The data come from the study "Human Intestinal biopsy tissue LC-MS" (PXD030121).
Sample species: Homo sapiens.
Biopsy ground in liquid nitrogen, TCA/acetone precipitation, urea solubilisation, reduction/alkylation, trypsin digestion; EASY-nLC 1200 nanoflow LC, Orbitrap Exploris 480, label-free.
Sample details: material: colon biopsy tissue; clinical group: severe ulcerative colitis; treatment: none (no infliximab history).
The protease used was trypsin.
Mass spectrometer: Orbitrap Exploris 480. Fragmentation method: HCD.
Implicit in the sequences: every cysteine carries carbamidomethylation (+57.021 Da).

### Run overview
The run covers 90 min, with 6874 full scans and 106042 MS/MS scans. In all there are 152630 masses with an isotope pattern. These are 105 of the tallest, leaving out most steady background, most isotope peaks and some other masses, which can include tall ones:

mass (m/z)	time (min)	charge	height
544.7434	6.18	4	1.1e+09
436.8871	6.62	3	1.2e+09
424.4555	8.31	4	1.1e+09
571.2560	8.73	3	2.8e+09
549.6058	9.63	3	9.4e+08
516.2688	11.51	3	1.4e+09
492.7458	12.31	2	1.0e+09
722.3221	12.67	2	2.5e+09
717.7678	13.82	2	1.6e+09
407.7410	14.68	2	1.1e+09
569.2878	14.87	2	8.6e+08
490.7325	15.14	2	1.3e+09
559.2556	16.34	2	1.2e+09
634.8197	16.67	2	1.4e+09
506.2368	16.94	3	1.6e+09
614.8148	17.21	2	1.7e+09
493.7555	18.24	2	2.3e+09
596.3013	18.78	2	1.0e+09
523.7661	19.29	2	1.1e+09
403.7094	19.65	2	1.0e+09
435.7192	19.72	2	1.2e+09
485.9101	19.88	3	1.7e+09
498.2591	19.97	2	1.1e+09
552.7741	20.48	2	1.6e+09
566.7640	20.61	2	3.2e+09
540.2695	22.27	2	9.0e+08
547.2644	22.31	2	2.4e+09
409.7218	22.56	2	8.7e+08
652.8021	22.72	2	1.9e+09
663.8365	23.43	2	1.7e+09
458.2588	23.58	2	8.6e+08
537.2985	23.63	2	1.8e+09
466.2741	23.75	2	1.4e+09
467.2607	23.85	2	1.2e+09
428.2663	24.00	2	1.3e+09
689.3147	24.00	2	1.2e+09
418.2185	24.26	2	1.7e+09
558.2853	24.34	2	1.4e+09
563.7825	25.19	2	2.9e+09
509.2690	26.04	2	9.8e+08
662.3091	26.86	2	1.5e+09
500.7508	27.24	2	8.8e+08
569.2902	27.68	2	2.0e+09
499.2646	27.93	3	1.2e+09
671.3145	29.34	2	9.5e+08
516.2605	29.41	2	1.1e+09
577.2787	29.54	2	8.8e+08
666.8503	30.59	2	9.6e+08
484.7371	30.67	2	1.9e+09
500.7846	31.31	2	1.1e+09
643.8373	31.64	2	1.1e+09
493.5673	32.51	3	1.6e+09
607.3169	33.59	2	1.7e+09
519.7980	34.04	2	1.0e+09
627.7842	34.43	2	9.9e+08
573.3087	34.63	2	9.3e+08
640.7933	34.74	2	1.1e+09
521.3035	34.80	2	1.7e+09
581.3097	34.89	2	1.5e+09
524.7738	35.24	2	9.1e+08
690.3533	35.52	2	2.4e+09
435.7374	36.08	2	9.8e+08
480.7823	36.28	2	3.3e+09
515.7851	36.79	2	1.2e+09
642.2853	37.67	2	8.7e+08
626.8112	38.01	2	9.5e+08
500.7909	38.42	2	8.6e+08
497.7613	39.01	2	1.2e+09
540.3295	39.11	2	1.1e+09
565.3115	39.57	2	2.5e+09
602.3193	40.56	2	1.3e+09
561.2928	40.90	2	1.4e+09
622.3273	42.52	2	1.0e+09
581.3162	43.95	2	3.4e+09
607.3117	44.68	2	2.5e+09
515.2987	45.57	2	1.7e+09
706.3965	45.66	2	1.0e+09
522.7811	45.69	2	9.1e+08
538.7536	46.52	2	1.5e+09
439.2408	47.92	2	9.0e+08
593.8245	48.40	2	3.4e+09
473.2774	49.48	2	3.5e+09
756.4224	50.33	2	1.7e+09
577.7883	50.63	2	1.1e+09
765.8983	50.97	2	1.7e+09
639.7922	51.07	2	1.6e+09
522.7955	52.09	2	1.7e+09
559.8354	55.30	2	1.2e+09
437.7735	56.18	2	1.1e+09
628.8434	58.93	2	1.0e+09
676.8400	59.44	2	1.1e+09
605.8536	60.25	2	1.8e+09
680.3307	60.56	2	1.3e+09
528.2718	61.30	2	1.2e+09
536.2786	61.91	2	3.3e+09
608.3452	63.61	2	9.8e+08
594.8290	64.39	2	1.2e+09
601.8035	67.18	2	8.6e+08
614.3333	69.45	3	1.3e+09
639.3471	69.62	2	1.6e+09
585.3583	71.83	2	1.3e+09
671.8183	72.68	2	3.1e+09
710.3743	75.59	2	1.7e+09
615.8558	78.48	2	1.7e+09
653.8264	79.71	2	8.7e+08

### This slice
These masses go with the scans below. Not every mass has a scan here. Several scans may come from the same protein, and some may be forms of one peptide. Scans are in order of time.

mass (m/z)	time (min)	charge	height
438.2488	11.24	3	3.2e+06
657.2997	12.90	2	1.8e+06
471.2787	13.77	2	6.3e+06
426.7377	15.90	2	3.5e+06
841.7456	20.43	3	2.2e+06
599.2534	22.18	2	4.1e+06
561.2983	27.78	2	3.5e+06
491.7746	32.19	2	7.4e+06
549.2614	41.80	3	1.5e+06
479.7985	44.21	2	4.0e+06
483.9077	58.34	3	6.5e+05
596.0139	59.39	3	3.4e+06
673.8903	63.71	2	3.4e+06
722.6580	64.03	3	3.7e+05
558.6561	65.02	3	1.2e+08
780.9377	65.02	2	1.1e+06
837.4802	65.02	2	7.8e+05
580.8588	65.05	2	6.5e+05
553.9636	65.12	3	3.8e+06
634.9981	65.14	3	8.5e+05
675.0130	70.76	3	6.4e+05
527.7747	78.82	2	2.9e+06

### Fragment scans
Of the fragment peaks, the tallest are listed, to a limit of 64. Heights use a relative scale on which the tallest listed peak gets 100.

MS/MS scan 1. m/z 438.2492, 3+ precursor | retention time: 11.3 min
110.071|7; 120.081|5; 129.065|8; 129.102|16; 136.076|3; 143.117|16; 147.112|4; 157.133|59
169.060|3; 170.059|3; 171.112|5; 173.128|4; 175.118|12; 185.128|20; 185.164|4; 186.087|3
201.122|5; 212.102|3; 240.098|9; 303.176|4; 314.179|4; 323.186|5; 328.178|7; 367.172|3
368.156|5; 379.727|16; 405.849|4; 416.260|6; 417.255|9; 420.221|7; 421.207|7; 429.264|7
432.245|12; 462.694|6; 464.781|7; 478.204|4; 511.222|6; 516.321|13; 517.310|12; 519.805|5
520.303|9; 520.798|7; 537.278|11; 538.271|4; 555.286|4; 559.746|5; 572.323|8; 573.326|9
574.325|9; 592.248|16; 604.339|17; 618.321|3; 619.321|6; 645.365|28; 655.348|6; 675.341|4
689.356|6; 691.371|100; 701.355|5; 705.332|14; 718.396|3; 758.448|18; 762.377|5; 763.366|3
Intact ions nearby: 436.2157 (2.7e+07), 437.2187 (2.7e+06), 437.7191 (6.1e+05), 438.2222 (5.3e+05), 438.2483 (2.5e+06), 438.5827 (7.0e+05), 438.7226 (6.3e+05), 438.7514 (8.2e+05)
Assigned peaks: 645.365 = y5, 758.448 = y6, 379.727 = y6²⁺, 516.321 = y4, 432.245 = precursor-H2O³⁺, 175.118 = y1, 537.278 = b5-H2O, 240.098 = b2-NH3, 417.255 = y3, 429.264 = y7²⁺, 464.781 = y8²⁺, 368.156 = b3-NH3, 519.805 = y9-H2O²⁺, 323.186 = y5²⁺, 555.286 = b5, 314.179 = y5-H2O²⁺, 367.172 = b3-H2O
Shortlist:
1) QQQAVIEVNKR	99%

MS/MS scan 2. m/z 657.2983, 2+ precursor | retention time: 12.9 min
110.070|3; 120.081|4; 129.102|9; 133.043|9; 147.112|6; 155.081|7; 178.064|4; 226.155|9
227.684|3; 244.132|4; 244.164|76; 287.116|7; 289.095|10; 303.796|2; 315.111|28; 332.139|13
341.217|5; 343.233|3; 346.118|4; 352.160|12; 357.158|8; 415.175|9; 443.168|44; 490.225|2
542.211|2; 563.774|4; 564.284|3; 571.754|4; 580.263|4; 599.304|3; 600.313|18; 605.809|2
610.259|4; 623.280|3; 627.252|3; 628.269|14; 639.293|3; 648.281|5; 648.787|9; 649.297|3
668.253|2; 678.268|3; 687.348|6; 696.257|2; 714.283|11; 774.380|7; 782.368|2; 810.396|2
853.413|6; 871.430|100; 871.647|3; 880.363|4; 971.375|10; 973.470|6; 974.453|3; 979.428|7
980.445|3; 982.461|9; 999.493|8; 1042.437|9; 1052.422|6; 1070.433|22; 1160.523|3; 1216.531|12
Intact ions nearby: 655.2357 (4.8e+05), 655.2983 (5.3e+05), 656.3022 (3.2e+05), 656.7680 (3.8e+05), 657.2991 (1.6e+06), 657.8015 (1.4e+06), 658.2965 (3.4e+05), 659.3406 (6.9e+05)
Assigned peaks: 871.430 = y8, 244.164 = y2, 443.168 = b4, 315.111 = b3, 1070.433 = b10, 600.313 = y5, 628.269 = internal-PSSPCV, 1216.531 = y11, 714.283 = b7, 289.095 = internal-CQ, 971.375 = b9, 1042.437 = a10, 648.787 = precursor-NH3²⁺, 982.461 = y9-NH3, 133.043 = immonium C(cam), 226.155 = y2-H2O, 129.102 = y1-H2O, 415.175 = a4, 999.493 = y9, 357.158 = internal-PCV, 155.081 = b2, 774.380 = y7, 287.116 = a3, 687.348 = y6, 147.112 = y1, 1052.422 = b10-H2O, 853.413 = y8-H2O, 346.118 = internal-GCQ, 580.263 = y10²⁺, 571.754 = y10-NH3²⁺, 343.233 = y3, 627.252 = b6
Shortlist:
1) PGCQPSSPCVPK	99%

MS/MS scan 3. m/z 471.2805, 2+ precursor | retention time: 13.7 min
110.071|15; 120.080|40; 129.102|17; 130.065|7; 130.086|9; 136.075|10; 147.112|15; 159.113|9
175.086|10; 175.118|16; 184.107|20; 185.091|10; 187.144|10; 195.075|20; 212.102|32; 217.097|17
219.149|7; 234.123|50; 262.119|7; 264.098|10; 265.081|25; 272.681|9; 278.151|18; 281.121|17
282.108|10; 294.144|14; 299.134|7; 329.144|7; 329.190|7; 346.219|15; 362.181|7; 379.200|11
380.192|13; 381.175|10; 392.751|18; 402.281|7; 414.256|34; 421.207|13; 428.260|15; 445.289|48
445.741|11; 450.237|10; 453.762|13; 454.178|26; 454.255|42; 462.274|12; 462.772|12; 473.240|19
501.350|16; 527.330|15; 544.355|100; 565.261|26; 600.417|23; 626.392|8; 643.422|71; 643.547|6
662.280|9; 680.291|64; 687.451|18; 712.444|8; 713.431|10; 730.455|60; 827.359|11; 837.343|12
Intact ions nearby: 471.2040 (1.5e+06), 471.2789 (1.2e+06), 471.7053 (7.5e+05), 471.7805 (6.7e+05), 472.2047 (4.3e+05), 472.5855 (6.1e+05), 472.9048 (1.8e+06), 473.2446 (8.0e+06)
Assigned peaks: 544.355 = y4, 643.422 = y5, 730.455 = y6, 445.289 = y3, 414.256 = y7²⁺, 212.102 = b2, 195.075 = b2-NH3, 184.107 = a2, 281.121 = b3-H2O, 175.118 = y1, 428.260 = y3-NH3, 527.330 = y4-NH3, 346.219 = y2, 380.192 = b4-H2O, 462.772 = precursor-H2O²⁺ iso1, 462.274 = precursor-H2O²⁺, 185.091 = internal-PS, 282.108 = b3-NH3, 381.175 = b4-NH3, 713.431 = y6-NH3, 272.681 = y4²⁺, 712.444 = y6-H2O, 626.392 = y5-NH3, 329.190 = y2-NH3, 299.134 = b3
Shortlist:
1) NPSVVVK(+43.01)R	90%

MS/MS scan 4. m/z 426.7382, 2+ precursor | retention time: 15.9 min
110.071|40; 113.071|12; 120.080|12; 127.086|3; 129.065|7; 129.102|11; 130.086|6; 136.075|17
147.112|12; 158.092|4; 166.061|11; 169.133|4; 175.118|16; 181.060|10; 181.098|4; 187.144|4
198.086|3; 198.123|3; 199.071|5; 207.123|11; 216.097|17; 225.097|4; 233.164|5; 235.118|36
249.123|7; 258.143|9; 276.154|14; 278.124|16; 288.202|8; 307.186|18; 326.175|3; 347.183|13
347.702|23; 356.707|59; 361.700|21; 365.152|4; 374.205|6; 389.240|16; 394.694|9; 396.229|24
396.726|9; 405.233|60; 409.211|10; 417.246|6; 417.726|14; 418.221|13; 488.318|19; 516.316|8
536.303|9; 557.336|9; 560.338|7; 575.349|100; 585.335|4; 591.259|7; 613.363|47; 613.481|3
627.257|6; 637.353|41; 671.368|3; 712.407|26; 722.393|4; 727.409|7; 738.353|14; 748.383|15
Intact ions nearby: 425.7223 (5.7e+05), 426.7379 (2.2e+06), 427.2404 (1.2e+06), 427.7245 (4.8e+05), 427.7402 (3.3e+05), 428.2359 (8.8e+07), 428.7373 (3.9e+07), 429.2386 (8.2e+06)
Assigned peaks: 575.349 = y5, 356.707 = y6²⁺, 110.071 = immonium H, 712.407 = y6, 347.702 = y6-H2O²⁺, 488.318 = y4, 278.124 = b2, 175.118 = y1, 417.726 = precursor-H2O²⁺, 418.221 = precursor-NH3²⁺, 113.071 = a1, 557.336 = y5-H2O, 288.202 = y2, 365.152 = b3, 158.092 = y1-NH3
Shortlist:
1) (+43.01)-PHSVTLR	80%
2) something else	20%

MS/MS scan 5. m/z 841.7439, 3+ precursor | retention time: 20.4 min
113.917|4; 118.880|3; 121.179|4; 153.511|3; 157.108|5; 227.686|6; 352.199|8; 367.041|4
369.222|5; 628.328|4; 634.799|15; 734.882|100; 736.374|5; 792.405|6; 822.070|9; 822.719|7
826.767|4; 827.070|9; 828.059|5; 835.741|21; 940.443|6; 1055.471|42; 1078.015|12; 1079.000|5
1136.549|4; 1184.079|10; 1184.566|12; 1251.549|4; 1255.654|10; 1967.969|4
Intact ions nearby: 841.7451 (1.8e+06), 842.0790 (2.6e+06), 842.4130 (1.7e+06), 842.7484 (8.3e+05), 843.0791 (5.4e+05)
Assigned peaks: 734.882 = y14²⁺, 1055.471 = b11, 835.741 = precursor-H2O³⁺, 634.799 = b13²⁺, 1078.015 = b22²⁺, 1184.079 = y24²⁺, 1255.654 = y12, 352.199 = y3-NH3, 792.405 = y15²⁺, 940.443 = b10, 369.222 = y3, 157.108 = y1-H2O, 1967.969 = y19, 1251.549 = b13-NH3, 628.328 = y12²⁺
Shortlist:
1) RPSGTGTGPEDGRPSLGSPYGQPPR	90%

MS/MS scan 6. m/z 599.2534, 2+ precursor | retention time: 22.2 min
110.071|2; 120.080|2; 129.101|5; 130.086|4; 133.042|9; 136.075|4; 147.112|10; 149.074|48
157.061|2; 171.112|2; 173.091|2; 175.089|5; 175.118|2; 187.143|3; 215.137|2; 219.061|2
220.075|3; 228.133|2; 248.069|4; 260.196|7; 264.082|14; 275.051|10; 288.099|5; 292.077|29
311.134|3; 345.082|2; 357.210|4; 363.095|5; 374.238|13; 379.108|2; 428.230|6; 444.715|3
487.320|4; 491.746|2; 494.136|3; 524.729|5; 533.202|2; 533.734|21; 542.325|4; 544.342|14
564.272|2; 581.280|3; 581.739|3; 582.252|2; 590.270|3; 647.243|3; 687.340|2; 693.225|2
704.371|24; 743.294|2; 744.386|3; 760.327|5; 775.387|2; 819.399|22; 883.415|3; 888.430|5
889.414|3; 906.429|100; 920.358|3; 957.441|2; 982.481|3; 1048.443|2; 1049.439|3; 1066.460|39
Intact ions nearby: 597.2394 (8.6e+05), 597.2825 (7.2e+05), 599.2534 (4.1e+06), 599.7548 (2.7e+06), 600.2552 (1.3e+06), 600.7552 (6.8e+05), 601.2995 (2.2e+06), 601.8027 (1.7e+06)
Assigned peaks: 906.429 = y8, 1066.460 = y9, 292.077 = b2, 704.371 = y6, 819.399 = y7, 533.734 = y9²⁺, 544.342 = y5, 264.082 = a2, 374.238 = y3, 147.112 = y1, 133.042 = immonium C(cam), 260.196 = y2, 129.101 = y1-H2O, 524.729 = y9-H2O²⁺, 363.095 = internal-CSD, 357.210 = y3-NH3, 130.086 = y1-NH3, 487.320 = y4, 248.069 = internal-CS, 220.075 = internal-CS-CO, 444.715 = y8-H2O²⁺, 1049.439 = y9-NH3, 494.136 = b4, 171.112 = internal-GL, 687.340 = y6-NH3, 379.108 = b3, 345.082 = internal-CSD-H2O, 1048.443 = y9-H2O, 228.133 = internal-LN
Shortlist:
1) MCSDCGLNLK	99%

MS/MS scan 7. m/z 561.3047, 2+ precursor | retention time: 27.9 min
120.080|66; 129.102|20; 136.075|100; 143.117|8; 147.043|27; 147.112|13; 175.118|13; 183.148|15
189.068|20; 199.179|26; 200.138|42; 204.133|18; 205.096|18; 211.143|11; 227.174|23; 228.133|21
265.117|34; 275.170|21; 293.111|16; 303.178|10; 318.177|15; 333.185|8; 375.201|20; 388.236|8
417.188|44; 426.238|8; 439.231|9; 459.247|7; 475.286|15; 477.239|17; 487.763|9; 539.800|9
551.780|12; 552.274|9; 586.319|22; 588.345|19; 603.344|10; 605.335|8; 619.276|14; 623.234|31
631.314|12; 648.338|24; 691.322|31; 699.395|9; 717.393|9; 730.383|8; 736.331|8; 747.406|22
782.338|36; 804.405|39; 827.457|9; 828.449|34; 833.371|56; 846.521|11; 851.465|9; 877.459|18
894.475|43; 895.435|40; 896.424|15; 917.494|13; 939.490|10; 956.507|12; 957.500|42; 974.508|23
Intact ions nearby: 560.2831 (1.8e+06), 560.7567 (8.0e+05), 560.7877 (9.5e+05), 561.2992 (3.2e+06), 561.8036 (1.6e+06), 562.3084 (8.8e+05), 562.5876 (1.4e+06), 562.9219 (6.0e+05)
Assigned peaks: 120.080 = immonium F, 894.475 = y8, 200.138 = a2, 648.338 = y6, 747.406 = y7, 228.133 = b2, 375.201 = b3, 477.239 = y5, 175.118 = y1, 631.314 = y6-NH3, 439.231 = y8-NH3²⁺, 730.383 = y7-NH3
Shortlist:
1) NLFVK(+43.01)SAGSR	90%

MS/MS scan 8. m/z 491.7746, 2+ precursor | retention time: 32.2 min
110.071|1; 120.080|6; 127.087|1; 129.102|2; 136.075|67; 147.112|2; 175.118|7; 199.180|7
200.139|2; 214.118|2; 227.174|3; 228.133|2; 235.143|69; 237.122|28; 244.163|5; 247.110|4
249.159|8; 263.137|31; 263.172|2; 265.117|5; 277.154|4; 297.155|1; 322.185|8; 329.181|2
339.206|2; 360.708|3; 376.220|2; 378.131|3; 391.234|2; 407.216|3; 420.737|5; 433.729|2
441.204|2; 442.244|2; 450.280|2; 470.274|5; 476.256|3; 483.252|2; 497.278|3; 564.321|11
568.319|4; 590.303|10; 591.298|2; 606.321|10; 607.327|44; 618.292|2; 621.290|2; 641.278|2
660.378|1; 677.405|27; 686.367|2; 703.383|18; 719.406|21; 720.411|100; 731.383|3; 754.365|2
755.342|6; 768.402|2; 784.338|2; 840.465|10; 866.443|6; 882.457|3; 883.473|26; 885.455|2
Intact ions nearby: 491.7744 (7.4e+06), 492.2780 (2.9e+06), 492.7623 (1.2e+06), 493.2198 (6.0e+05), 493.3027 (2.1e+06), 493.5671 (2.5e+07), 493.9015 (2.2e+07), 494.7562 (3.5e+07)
Assigned peaks: 720.411 = y5, 235.143 = a2, 136.075 = immonium Y, 607.327 = y4, 263.137 = b2, 883.473 = y6, 703.383 = y5-NH3, 590.303 = y4-NH3, 249.159 = internal-YL-CO, 322.185 = y2, 175.118 = y1, 120.080 = immonium F, 866.443 = y6-NH3, 277.154 = internal-YL, 360.708 = y5²⁺, 476.256 = y3-NH3, 433.729 = y6-NH3²⁺, 200.139 = internal-LN-CO, 228.133 = internal-LN, 376.220 = b3, 442.244 = y6²⁺
Shortlist:
1) VYLNK(+43.01)FR	75%
2) something else	25%

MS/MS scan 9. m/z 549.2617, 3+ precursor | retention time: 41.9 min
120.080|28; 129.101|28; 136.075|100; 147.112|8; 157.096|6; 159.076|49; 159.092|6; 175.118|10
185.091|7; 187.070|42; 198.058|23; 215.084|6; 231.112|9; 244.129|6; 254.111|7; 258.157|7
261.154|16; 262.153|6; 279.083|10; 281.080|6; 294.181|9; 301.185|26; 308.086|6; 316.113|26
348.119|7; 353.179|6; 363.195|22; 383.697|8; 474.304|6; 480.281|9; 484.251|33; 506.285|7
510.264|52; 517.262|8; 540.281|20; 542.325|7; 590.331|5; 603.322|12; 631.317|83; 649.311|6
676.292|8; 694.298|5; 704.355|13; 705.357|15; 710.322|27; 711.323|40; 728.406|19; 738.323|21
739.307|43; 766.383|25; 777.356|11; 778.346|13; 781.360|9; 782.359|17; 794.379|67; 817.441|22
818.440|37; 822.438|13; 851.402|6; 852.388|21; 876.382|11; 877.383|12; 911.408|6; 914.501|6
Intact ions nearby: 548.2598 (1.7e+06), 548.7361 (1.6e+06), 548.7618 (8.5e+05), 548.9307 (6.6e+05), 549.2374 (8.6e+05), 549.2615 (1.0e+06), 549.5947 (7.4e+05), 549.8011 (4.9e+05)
Assigned peaks: 136.075 = immonium Y, 631.317 = b5, 794.379 = b6, 739.307 = y6, 484.251 = b4, 129.101 = y1-H2O, 120.080 = immonium F, 766.383 = a6, 852.388 = y7, 261.154 = y2, 603.322 = a5, 777.356 = b6-NH3, 147.112 = y1, 258.157 = b2, 348.119 = internal-N(-17.03)SY, 244.129 = y2-NH3
Shortlist:
1) TRPEFYLN(-17.03)SYMNK	65%
2) something else	35%

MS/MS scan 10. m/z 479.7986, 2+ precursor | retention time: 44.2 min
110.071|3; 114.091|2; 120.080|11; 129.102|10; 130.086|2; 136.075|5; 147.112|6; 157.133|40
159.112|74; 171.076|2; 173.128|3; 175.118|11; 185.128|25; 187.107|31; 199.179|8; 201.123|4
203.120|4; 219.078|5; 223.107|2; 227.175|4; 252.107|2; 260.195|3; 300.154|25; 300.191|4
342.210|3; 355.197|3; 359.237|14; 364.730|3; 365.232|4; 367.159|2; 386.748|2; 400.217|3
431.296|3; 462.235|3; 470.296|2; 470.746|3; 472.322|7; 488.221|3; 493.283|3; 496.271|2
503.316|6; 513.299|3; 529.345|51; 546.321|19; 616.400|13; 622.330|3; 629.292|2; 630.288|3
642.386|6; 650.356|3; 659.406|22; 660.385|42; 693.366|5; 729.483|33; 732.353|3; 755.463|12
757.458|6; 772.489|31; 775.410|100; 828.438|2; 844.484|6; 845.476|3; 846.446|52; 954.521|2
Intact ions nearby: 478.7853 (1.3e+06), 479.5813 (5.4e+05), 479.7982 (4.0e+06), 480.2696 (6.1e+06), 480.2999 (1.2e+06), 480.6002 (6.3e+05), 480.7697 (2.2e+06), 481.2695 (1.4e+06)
Assigned peaks: 159.112 = a2, 187.107 = b2, 772.489 = y6, 659.406 = y5, 546.321 = y4, 755.463 = y6-NH3, 129.102 = y1-H2O, 147.112 = y1, 300.191 = b3, 513.299 = internal-LLDK(+43.01), 260.195 = y2, 400.217 = internal-LDK(+43.01), 431.296 = y3, 386.748 = y6²⁺, 130.086 = y1-NH3
Shortlist:
1) SVLLDK(+43.01)IK	90%

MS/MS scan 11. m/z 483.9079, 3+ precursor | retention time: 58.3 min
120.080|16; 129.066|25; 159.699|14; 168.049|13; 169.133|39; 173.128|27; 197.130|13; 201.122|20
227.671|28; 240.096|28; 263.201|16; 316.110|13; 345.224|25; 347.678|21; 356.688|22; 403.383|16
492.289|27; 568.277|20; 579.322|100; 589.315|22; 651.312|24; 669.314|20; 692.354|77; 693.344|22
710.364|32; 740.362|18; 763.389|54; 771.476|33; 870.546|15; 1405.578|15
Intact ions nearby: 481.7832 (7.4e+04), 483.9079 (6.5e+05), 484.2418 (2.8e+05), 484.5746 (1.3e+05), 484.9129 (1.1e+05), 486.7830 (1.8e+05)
Assigned peaks: 579.322 = y5, 692.354 = y6-H2O, 763.389 = y7-H2O, 710.364 = y6, 240.096 = b2-NH3, 492.289 = y4, 173.128 = internal-SL-CO, 345.224 = y3, 651.312 = b6-H2O, 693.344 = y6-NH3, 201.122 = internal-SL, 669.314 = b6, 568.277 = b5-H2O, 740.362 = b7, 120.080 = immonium F
Shortlist:
1) QQSLET(-18.01)AMSFVAR	35%
2) QQS(-18.01)LETAMSFVAR	25%
3) QQSLE(-18.01)TAMSFVAR	20%
4) something else	20%
The fragments leave the site open.

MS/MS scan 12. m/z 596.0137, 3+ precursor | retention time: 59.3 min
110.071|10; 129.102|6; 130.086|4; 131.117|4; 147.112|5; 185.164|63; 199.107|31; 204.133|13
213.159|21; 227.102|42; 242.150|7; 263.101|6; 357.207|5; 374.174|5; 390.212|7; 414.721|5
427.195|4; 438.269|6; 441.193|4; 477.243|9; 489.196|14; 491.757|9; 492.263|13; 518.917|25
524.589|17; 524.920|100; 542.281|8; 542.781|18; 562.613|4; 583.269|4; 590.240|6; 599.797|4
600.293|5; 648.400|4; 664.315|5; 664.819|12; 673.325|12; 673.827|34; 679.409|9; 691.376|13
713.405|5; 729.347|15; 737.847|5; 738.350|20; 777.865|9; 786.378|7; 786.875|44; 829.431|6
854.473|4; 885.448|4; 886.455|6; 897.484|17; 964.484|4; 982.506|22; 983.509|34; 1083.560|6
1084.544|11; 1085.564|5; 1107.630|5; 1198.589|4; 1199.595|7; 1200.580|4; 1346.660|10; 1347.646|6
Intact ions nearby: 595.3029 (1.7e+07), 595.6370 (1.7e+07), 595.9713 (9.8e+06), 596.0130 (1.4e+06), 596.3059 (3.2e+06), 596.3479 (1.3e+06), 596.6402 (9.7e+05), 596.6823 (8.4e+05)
Assigned peaks: 897.484 = y9, 679.409 = b6, 242.150 = b2, 438.269 = b4, 357.207 = y7²⁺, 713.405 = y7, 1107.630 = y11
Shortlist:
1) LQPVLQPLPSPGVGGK(+43.01)R	40%
2) something else	60%

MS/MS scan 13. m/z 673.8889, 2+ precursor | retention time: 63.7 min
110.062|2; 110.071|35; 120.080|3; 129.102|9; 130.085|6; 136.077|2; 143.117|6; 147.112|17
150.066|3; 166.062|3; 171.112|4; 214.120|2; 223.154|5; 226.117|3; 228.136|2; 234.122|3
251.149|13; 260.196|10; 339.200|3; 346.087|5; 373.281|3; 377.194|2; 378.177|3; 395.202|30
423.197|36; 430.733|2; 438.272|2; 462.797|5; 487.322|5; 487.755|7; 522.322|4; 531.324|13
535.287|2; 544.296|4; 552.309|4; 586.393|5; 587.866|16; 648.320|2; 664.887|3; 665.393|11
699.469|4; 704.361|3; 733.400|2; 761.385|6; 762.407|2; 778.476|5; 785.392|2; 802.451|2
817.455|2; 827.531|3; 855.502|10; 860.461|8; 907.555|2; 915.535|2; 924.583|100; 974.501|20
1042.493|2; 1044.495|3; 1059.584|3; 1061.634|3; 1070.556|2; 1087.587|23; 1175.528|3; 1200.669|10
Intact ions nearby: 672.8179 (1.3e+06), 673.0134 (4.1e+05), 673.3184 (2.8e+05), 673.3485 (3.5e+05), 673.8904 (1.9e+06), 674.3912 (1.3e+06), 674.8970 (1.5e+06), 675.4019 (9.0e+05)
Assigned peaks: 924.583 = y8, 423.197 = b4, 110.071 = immonium H, 395.202 = a4, 1087.587 = b10, 974.501 = b9, 147.112 = y1, 587.866 = y10²⁺, 531.324 = y9²⁺, 251.149 = internal-LH, 665.393 = internal-PQIVNL, 1200.669 = b11, 260.196 = y2, 129.102 = y1-H2O, 860.461 = b8, 487.755 = b9²⁺, 130.085 = y1-NH3, 761.385 = b7, 462.797 = y8²⁺, 487.322 = y4, 223.154 = internal-LH-CO, 586.393 = y5, 552.309 = internal-PQIVN, 544.296 = b10²⁺, 699.469 = y6, 827.531 = y7, 339.200 = internal-PQI, 226.117 = internal-PQ, 664.887 = precursor-H2O²⁺, 373.281 = y3, 1061.634 = y9, 1059.584 = a10, 438.272 = internal-PQIV, 1070.556 = b10-NH3, 733.400 = a7, 430.733 = b8²⁺, 907.555 = y8-NH3, 535.287 = b10-H2O²⁺, 228.136 = internal-NL
Shortlist:
1) GDLHPQIVNLLK	99%

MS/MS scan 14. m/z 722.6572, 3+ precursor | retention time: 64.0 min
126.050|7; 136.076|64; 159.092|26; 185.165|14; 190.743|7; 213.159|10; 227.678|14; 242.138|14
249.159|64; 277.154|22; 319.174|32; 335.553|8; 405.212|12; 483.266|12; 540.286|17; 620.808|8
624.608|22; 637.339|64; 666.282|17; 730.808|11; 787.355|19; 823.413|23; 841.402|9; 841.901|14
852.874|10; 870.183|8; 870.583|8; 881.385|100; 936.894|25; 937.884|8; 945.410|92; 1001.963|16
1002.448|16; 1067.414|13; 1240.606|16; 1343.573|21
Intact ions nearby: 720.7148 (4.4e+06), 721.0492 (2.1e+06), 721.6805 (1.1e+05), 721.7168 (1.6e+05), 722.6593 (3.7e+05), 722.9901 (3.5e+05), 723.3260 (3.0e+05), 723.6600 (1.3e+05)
Assigned peaks: 881.385 = y18²⁺, 945.410 = y19²⁺, 249.159 = a2, 637.339 = y7, 136.076 = immonium Y, 319.174 = y7²⁺, 159.092 = immonium W, 936.894 = y19-NH3²⁺, 823.413 = y8, 277.154 = b2, 1343.573 = b13, 787.355 = y16²⁺, 666.282 = y14²⁺, 540.286 = y6, 1001.963 = y20²⁺, 242.138 = y5²⁺, 405.212 = b3, 483.266 = y5, 730.808 = y15²⁺, 852.874 = y17²⁺
Shortlist:
1) YLQGMLEAGEGGDWPGPGGPR with a sodium ion in place of a proton (+21.982 Da); the site is not settled	90%

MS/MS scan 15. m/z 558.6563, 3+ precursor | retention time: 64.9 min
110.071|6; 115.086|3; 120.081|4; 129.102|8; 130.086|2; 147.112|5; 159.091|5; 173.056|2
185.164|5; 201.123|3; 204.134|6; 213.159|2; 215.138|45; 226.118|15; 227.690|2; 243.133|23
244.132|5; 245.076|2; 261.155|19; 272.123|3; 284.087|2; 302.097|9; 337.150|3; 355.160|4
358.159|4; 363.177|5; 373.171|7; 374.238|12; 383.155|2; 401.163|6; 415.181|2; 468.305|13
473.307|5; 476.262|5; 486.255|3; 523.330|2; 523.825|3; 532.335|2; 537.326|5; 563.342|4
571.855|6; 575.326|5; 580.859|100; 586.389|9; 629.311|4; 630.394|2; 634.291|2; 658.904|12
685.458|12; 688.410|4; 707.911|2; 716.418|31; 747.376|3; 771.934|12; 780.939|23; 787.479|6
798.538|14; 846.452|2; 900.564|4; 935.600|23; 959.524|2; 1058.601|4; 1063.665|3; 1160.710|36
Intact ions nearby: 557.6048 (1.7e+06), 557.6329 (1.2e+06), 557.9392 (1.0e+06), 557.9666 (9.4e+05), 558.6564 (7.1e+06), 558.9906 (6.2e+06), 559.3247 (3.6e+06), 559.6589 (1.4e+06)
Assigned peaks: 580.859 = y11²⁺, 215.138 = a2, 1160.710 = y11, 716.418 = y14²⁺, 780.939 = y15²⁺, 935.600 = y9, 243.133 = b2, 261.155 = y3, 226.118 = internal-PQ, 798.538 = y8, 468.305 = y9²⁺, 374.238 = y4, 685.458 = y7, 771.934 = y15-H2O²⁺, 658.904 = y13²⁺, 586.389 = y6, 302.097 = internal-EDG, 129.102 = y1-H2O, 110.071 = immonium H, 401.163 = internal-EDGV, 204.134 = y2, 473.307 = y5, 147.112 = y1, 575.326 = internal-PQHLV, 185.164 = internal-LV-CO, 476.262 = internal-PQHL, 363.177 = internal-PQH, 688.410 = internal-PQHLVL, 358.159 = b3, 272.123 = internal-DGV, 1063.665 = y10, 523.825 = y10-NH3²⁺, 284.087 = internal-EDG-H2O, 415.181 = b4, 213.159 = internal-LV, 630.394 = y12²⁺, 173.056 = internal-DG, 130.086 = y1-NH3, 245.076 = internal-ED, 532.335 = y10²⁺
Shortlist:
1) IEDGVPQHLVLVLGGK	99%

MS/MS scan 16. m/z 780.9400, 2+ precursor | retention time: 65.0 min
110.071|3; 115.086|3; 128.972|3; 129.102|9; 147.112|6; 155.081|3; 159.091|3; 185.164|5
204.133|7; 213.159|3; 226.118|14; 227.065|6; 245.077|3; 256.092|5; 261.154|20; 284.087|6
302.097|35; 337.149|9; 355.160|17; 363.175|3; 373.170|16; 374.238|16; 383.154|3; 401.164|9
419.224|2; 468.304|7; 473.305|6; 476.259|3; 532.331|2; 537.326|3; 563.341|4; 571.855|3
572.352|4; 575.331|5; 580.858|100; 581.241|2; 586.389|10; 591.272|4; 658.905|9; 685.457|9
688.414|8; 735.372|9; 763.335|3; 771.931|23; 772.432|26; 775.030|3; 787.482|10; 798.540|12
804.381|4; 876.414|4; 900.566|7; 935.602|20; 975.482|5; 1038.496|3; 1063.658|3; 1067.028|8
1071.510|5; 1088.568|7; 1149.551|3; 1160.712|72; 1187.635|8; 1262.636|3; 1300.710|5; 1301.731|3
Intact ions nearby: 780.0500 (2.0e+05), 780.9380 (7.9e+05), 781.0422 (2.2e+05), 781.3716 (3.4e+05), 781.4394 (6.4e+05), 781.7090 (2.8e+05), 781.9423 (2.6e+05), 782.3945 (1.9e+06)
Relative to scan 15, this peptide measures about 113.08 Da lighter. The two peak together, so the shorter may have broken off the longer in the ion source. The peaks in common include that scan's y8, y9, y9²⁺, y10, y10²⁺, y11, y11²⁺ and y13²⁺. Moved by the same mass: that scan's b3 to 245.077 (b2 here), b4 to 302.097 (b3 here).
Assigned peaks: 580.858 = y11²⁺, 1160.712 = y11, 302.097 = b3, 772.432 = precursor-H2O²⁺ iso1, 771.931 = precursor-H2O²⁺, 935.602 = y9, 261.154 = y3, 374.238 = y4, 373.170 = a4, 226.118 = internal-PQ, 798.540 = y8, 586.389 = y6, 129.102 = y1-H2O, 685.457 = y7, 658.905 = y13²⁺, 401.164 = b4, 1187.635 = b11, 688.414 = internal-PQHLVL, 468.304 = y9²⁺, 204.133 = y2, 1088.568 = b10, 473.305 = y5, 284.087 = b3-H2O, 227.065 = b2-H2O, 147.112 = y1, 185.164 = internal-LV-CO, 575.331 = internal-PQHLV, 975.482 = b9, 1300.710 = b12, 876.414 = b8, 110.071 = immonium H, 363.175 = internal-PQH, 476.259 = internal-PQHL, 245.077 = b2, 213.159 = internal-LV, 763.335 = b7, 1063.658 = y10, 383.154 = b4-H2O, 532.331 = y10²⁺
Shortlist:
1) EDGVPQHLVLVLGGK	99%

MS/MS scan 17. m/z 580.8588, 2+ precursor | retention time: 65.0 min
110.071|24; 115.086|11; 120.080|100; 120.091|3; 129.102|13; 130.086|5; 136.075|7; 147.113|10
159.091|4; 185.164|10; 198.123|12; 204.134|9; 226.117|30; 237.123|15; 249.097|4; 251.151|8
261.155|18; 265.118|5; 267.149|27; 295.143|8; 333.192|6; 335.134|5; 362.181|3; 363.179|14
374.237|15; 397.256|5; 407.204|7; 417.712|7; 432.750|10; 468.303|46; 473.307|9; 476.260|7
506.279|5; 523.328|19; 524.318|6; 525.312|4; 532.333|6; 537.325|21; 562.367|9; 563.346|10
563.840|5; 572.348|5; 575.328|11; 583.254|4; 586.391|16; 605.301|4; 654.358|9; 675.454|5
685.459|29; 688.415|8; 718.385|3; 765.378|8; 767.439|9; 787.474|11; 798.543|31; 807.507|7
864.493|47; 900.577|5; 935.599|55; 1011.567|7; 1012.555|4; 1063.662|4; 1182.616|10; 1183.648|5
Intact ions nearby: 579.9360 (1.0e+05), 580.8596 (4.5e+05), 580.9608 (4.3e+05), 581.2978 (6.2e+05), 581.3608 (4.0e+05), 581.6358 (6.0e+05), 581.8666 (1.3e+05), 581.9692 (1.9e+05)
Relative to scan 16, the neutral mass is about 400.16 Da lighter. Shared peaks include that scan's y5, y6, y7, y8, y9, y9²⁺, y10 and y10²⁺. Moved by the same mass: that scan's b7 to 363.179 (b3 here), b8 to 476.260 (b4 here), b9 to 575.328 (b5 here), b10 to 688.415 (b6 here), b11 to 787.474 (b7 here).
Assigned peaks: 935.599 = y9, 468.303 = y9²⁺, 798.543 = y8, 226.117 = b2, 685.459 = y7, 110.071 = immonium H, 261.155 = y3, 586.391 = y6, 374.237 = y4, 363.179 = b3, 129.102 = y1-H2O, 198.123 = a2, 787.474 = b7, 575.328 = b5, 147.113 = y1, 473.307 = y5, 204.134 = y2, 688.415 = b6, 251.151 = internal-HL, 476.260 = b4, 532.333 = y10²⁺, 572.348 = precursor-NH3²⁺, 130.086 = y1-NH3, 1063.662 = y10
Shortlist:
1) PQHLVLVLGGK	99%

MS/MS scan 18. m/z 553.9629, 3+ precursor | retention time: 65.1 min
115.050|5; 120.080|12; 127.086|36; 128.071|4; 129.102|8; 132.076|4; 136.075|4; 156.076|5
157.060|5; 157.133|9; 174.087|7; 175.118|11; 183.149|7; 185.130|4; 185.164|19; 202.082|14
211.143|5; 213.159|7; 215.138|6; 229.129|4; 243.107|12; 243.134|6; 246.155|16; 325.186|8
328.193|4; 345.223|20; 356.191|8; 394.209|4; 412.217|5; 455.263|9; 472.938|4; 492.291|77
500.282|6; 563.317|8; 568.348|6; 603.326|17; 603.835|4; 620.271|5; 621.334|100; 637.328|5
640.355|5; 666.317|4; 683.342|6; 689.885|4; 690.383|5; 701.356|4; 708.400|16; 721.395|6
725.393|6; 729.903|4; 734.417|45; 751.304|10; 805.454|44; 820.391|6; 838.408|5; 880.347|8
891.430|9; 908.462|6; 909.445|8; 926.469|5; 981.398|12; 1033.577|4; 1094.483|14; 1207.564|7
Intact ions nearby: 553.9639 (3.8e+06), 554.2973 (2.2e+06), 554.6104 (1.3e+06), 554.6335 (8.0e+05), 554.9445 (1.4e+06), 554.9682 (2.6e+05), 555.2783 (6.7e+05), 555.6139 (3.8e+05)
Assigned peaks: 621.334 = y5, 492.291 = y4, 734.417 = y6, 805.454 = y7, 345.223 = y3, 603.326 = y5-H2O, 246.155 = y2, 202.082 = b3, 120.080 = immonium F, 175.118 = y1, 157.133 = internal-AL-CO, 325.186 = internal-PLN, 909.445 = b10-NH3, 183.149 = internal-PL-CO, 174.087 = a3, 908.462 = b10-H2O, 243.134 = internal-LE, 215.138 = internal-LE-CO, 721.395 = y13-NH3²⁺, 926.469 = b10, 211.143 = internal-PL, 412.217 = b5, 115.050 = b2, 838.408 = b9-NH3, 729.903 = y13²⁺, 229.129 = y2-NH3, 185.130 = internal-AL, 1033.577 = y9, 328.193 = y3-NH3, 394.209 = b5-H2O, 666.317 = b8-H2O
Shortlist:
1) GGSPLNTGK(+43.01)ALEFVAR	90%

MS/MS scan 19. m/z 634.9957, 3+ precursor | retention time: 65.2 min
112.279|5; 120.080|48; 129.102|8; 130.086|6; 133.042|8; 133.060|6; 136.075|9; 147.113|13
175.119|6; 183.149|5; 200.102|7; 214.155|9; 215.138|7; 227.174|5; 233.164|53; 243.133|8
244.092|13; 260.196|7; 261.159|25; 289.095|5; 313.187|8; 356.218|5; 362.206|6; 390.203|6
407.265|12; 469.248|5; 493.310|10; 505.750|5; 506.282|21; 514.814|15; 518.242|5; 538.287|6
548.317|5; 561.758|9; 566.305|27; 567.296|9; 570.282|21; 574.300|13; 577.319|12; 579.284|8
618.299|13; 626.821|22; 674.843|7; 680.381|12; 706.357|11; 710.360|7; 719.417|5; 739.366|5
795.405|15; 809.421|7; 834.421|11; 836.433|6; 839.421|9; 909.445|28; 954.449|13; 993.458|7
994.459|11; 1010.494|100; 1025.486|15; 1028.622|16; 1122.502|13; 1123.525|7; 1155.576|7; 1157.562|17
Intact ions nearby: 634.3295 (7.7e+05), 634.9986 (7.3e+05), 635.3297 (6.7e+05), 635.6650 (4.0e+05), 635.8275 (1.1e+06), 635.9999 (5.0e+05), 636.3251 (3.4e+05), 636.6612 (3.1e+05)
Assigned peaks: 506.282 = y4, 618.299 = y11²⁺, 1122.502 = y10, 577.319 = y5, 834.421 = y7, 994.459 = y8, 706.357 = y6, 561.758 = y10²⁺, 133.042 = immonium C(cam), 313.187 = b3, 674.843 = y12²⁺, 200.102 = b2, 538.287 = b5-NH3, 739.366 = y13²⁺
Shortlist:
1) QALLELLGACQEAPRPH	99%

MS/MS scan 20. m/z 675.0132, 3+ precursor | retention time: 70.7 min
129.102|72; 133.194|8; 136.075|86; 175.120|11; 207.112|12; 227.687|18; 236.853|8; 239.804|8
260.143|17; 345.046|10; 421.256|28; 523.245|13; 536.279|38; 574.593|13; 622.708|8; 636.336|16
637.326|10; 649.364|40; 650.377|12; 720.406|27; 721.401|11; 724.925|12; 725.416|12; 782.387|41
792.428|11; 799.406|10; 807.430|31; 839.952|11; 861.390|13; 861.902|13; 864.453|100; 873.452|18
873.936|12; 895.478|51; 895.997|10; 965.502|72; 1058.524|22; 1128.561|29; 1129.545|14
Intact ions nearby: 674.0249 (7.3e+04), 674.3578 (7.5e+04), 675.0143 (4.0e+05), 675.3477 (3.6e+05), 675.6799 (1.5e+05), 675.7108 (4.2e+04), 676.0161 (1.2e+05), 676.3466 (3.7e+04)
Assigned peaks: 864.453 = y8, 136.075 = immonium Y, 965.502 = y9, 895.478 = b9, 782.387 = b8, 649.364 = y5, 536.279 = y4, 807.430 = y7, 1128.561 = y10, 421.256 = y3, 720.406 = y6, 1058.524 = b10, 873.452 = y17-H2O²⁺, 260.143 = b2, 873.936 = y17-NH3²⁺, 175.120 = y1
Shortlist:
1) MKPLD(-18.01)GSALYTGSALDFVR	45%
2) MKPLDGS(-18.01)ALYTGSALDFVR	40%
3) something else	15%
The fragments leave the site open.

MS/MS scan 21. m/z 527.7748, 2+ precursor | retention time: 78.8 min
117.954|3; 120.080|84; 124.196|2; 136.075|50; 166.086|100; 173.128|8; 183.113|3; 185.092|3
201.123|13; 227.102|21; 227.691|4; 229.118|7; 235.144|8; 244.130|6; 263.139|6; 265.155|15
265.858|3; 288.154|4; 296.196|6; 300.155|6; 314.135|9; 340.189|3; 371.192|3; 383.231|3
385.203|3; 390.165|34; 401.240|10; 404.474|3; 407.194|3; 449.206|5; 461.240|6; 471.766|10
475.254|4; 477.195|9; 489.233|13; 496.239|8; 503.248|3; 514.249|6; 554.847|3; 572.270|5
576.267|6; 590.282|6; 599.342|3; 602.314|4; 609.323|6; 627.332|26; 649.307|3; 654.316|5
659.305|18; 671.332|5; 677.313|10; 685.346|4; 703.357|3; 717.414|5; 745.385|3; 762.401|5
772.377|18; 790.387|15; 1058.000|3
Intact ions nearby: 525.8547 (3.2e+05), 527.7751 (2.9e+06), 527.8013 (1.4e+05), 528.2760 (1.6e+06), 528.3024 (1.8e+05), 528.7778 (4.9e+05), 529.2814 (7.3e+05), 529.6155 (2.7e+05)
Assigned peaks: 166.086 = y1, 120.080 = immonium F, 136.075 = immonium Y, 390.165 = internal-PEY, 627.332 = b6, 227.102 = internal-PE, 772.377 = b7-H2O, 790.387 = b7, 265.155 = y2, 201.123 = b2, 489.233 = internal-PEYV, 401.240 = b4, 477.195 = internal-SPEY, 314.135 = internal-SPE, 173.128 = a2, 235.144 = internal-YV-CO, 296.196 = b3-H2O, 263.139 = internal-YV, 609.323 = b6-H2O, 762.401 = a7, 654.316 = y5, 288.154 = internal-SLS, 383.231 = b4-H2O, 185.092 = internal-SP, 599.342 = a6, 183.113 = b2-H2O
Shortlist:
1) ISLSPEYVF	98%

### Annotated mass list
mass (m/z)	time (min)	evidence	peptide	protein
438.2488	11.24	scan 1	QQQAVIEVNKR	a variant or close relative of COL6A3
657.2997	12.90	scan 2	PGCQPSSPCVPK	TRAFD1
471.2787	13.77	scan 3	NPSVVVK(+43.01)R	COL6A3
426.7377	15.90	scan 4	(+43.01)-PHSVTLR (uncertain)	PDLIM4, if the peptide is right
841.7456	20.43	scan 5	RPSGTGTGPEDGRPSLGSPYGQPPR	PDLIM4
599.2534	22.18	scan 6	MCSDCGLNLK	PDLIM4
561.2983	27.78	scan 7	NLFVK(+43.01)SAGSR	COL6A3
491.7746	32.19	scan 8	VYLNK(+43.01)FR (uncertain)	COL6A3, if the peptide is right
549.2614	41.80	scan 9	TRPEFYLN(-17.03)SYMNK (uncertain)	COL6A3, if the peptide is right
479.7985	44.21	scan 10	SVLLDK(+43.01)IK	COL6A3
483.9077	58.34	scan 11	QQSLET(-18.01)AMSFVAR (only a guess)	COL6A3, if the peptide is right
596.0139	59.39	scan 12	LQPVLQPLPSPGVGGK(+43.01)R (only a guess)	COL6A3, if the peptide is right
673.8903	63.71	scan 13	GDLHPQIVNLLK	COL6A3
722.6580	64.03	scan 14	YLQGMLEAGEGGDWPGPGGPR with a sodium ion in place of a proton (+21.982 Da) (unlocalised)	PDLIM4
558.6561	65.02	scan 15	IEDGVPQHLVLVLGGK	COL6A3
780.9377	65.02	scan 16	EDGVPQHLVLVLGGK	COL6A3
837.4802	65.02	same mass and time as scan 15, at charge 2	IEDGVPQHLVLVLGGK	COL6A3
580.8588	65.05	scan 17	PQHLVLVLGGK	COL6A3
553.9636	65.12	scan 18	GGSPLNTGK(+43.01)ALEFVAR	COL6A3
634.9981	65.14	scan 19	QALLELLGACQEAPRPH	CMPK2
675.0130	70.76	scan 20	MKPLD(-18.01)GSALYTGSALDFVR (site uncertain)	COL6A3
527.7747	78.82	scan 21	ISLSPEYVF	COL6A3

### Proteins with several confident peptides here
- Scans 1, 3, 7, 10, 13, 15, 16, 17, 18, 20 and 21: 11 peptides of Collagen alpha-3(VI) chain (COL6A3, P12111) or of its close relatives. Scans 8, 9, 11 and 12 may belong here too.
- Scans 5, 6 and 14: 3 peptides of PDZ and LIM domain protein 4 (PDLIM4, P50479). These scans cover residues 118-142, 213-233 and 280-289 of its 330 residues. Scan 4 may belong here too.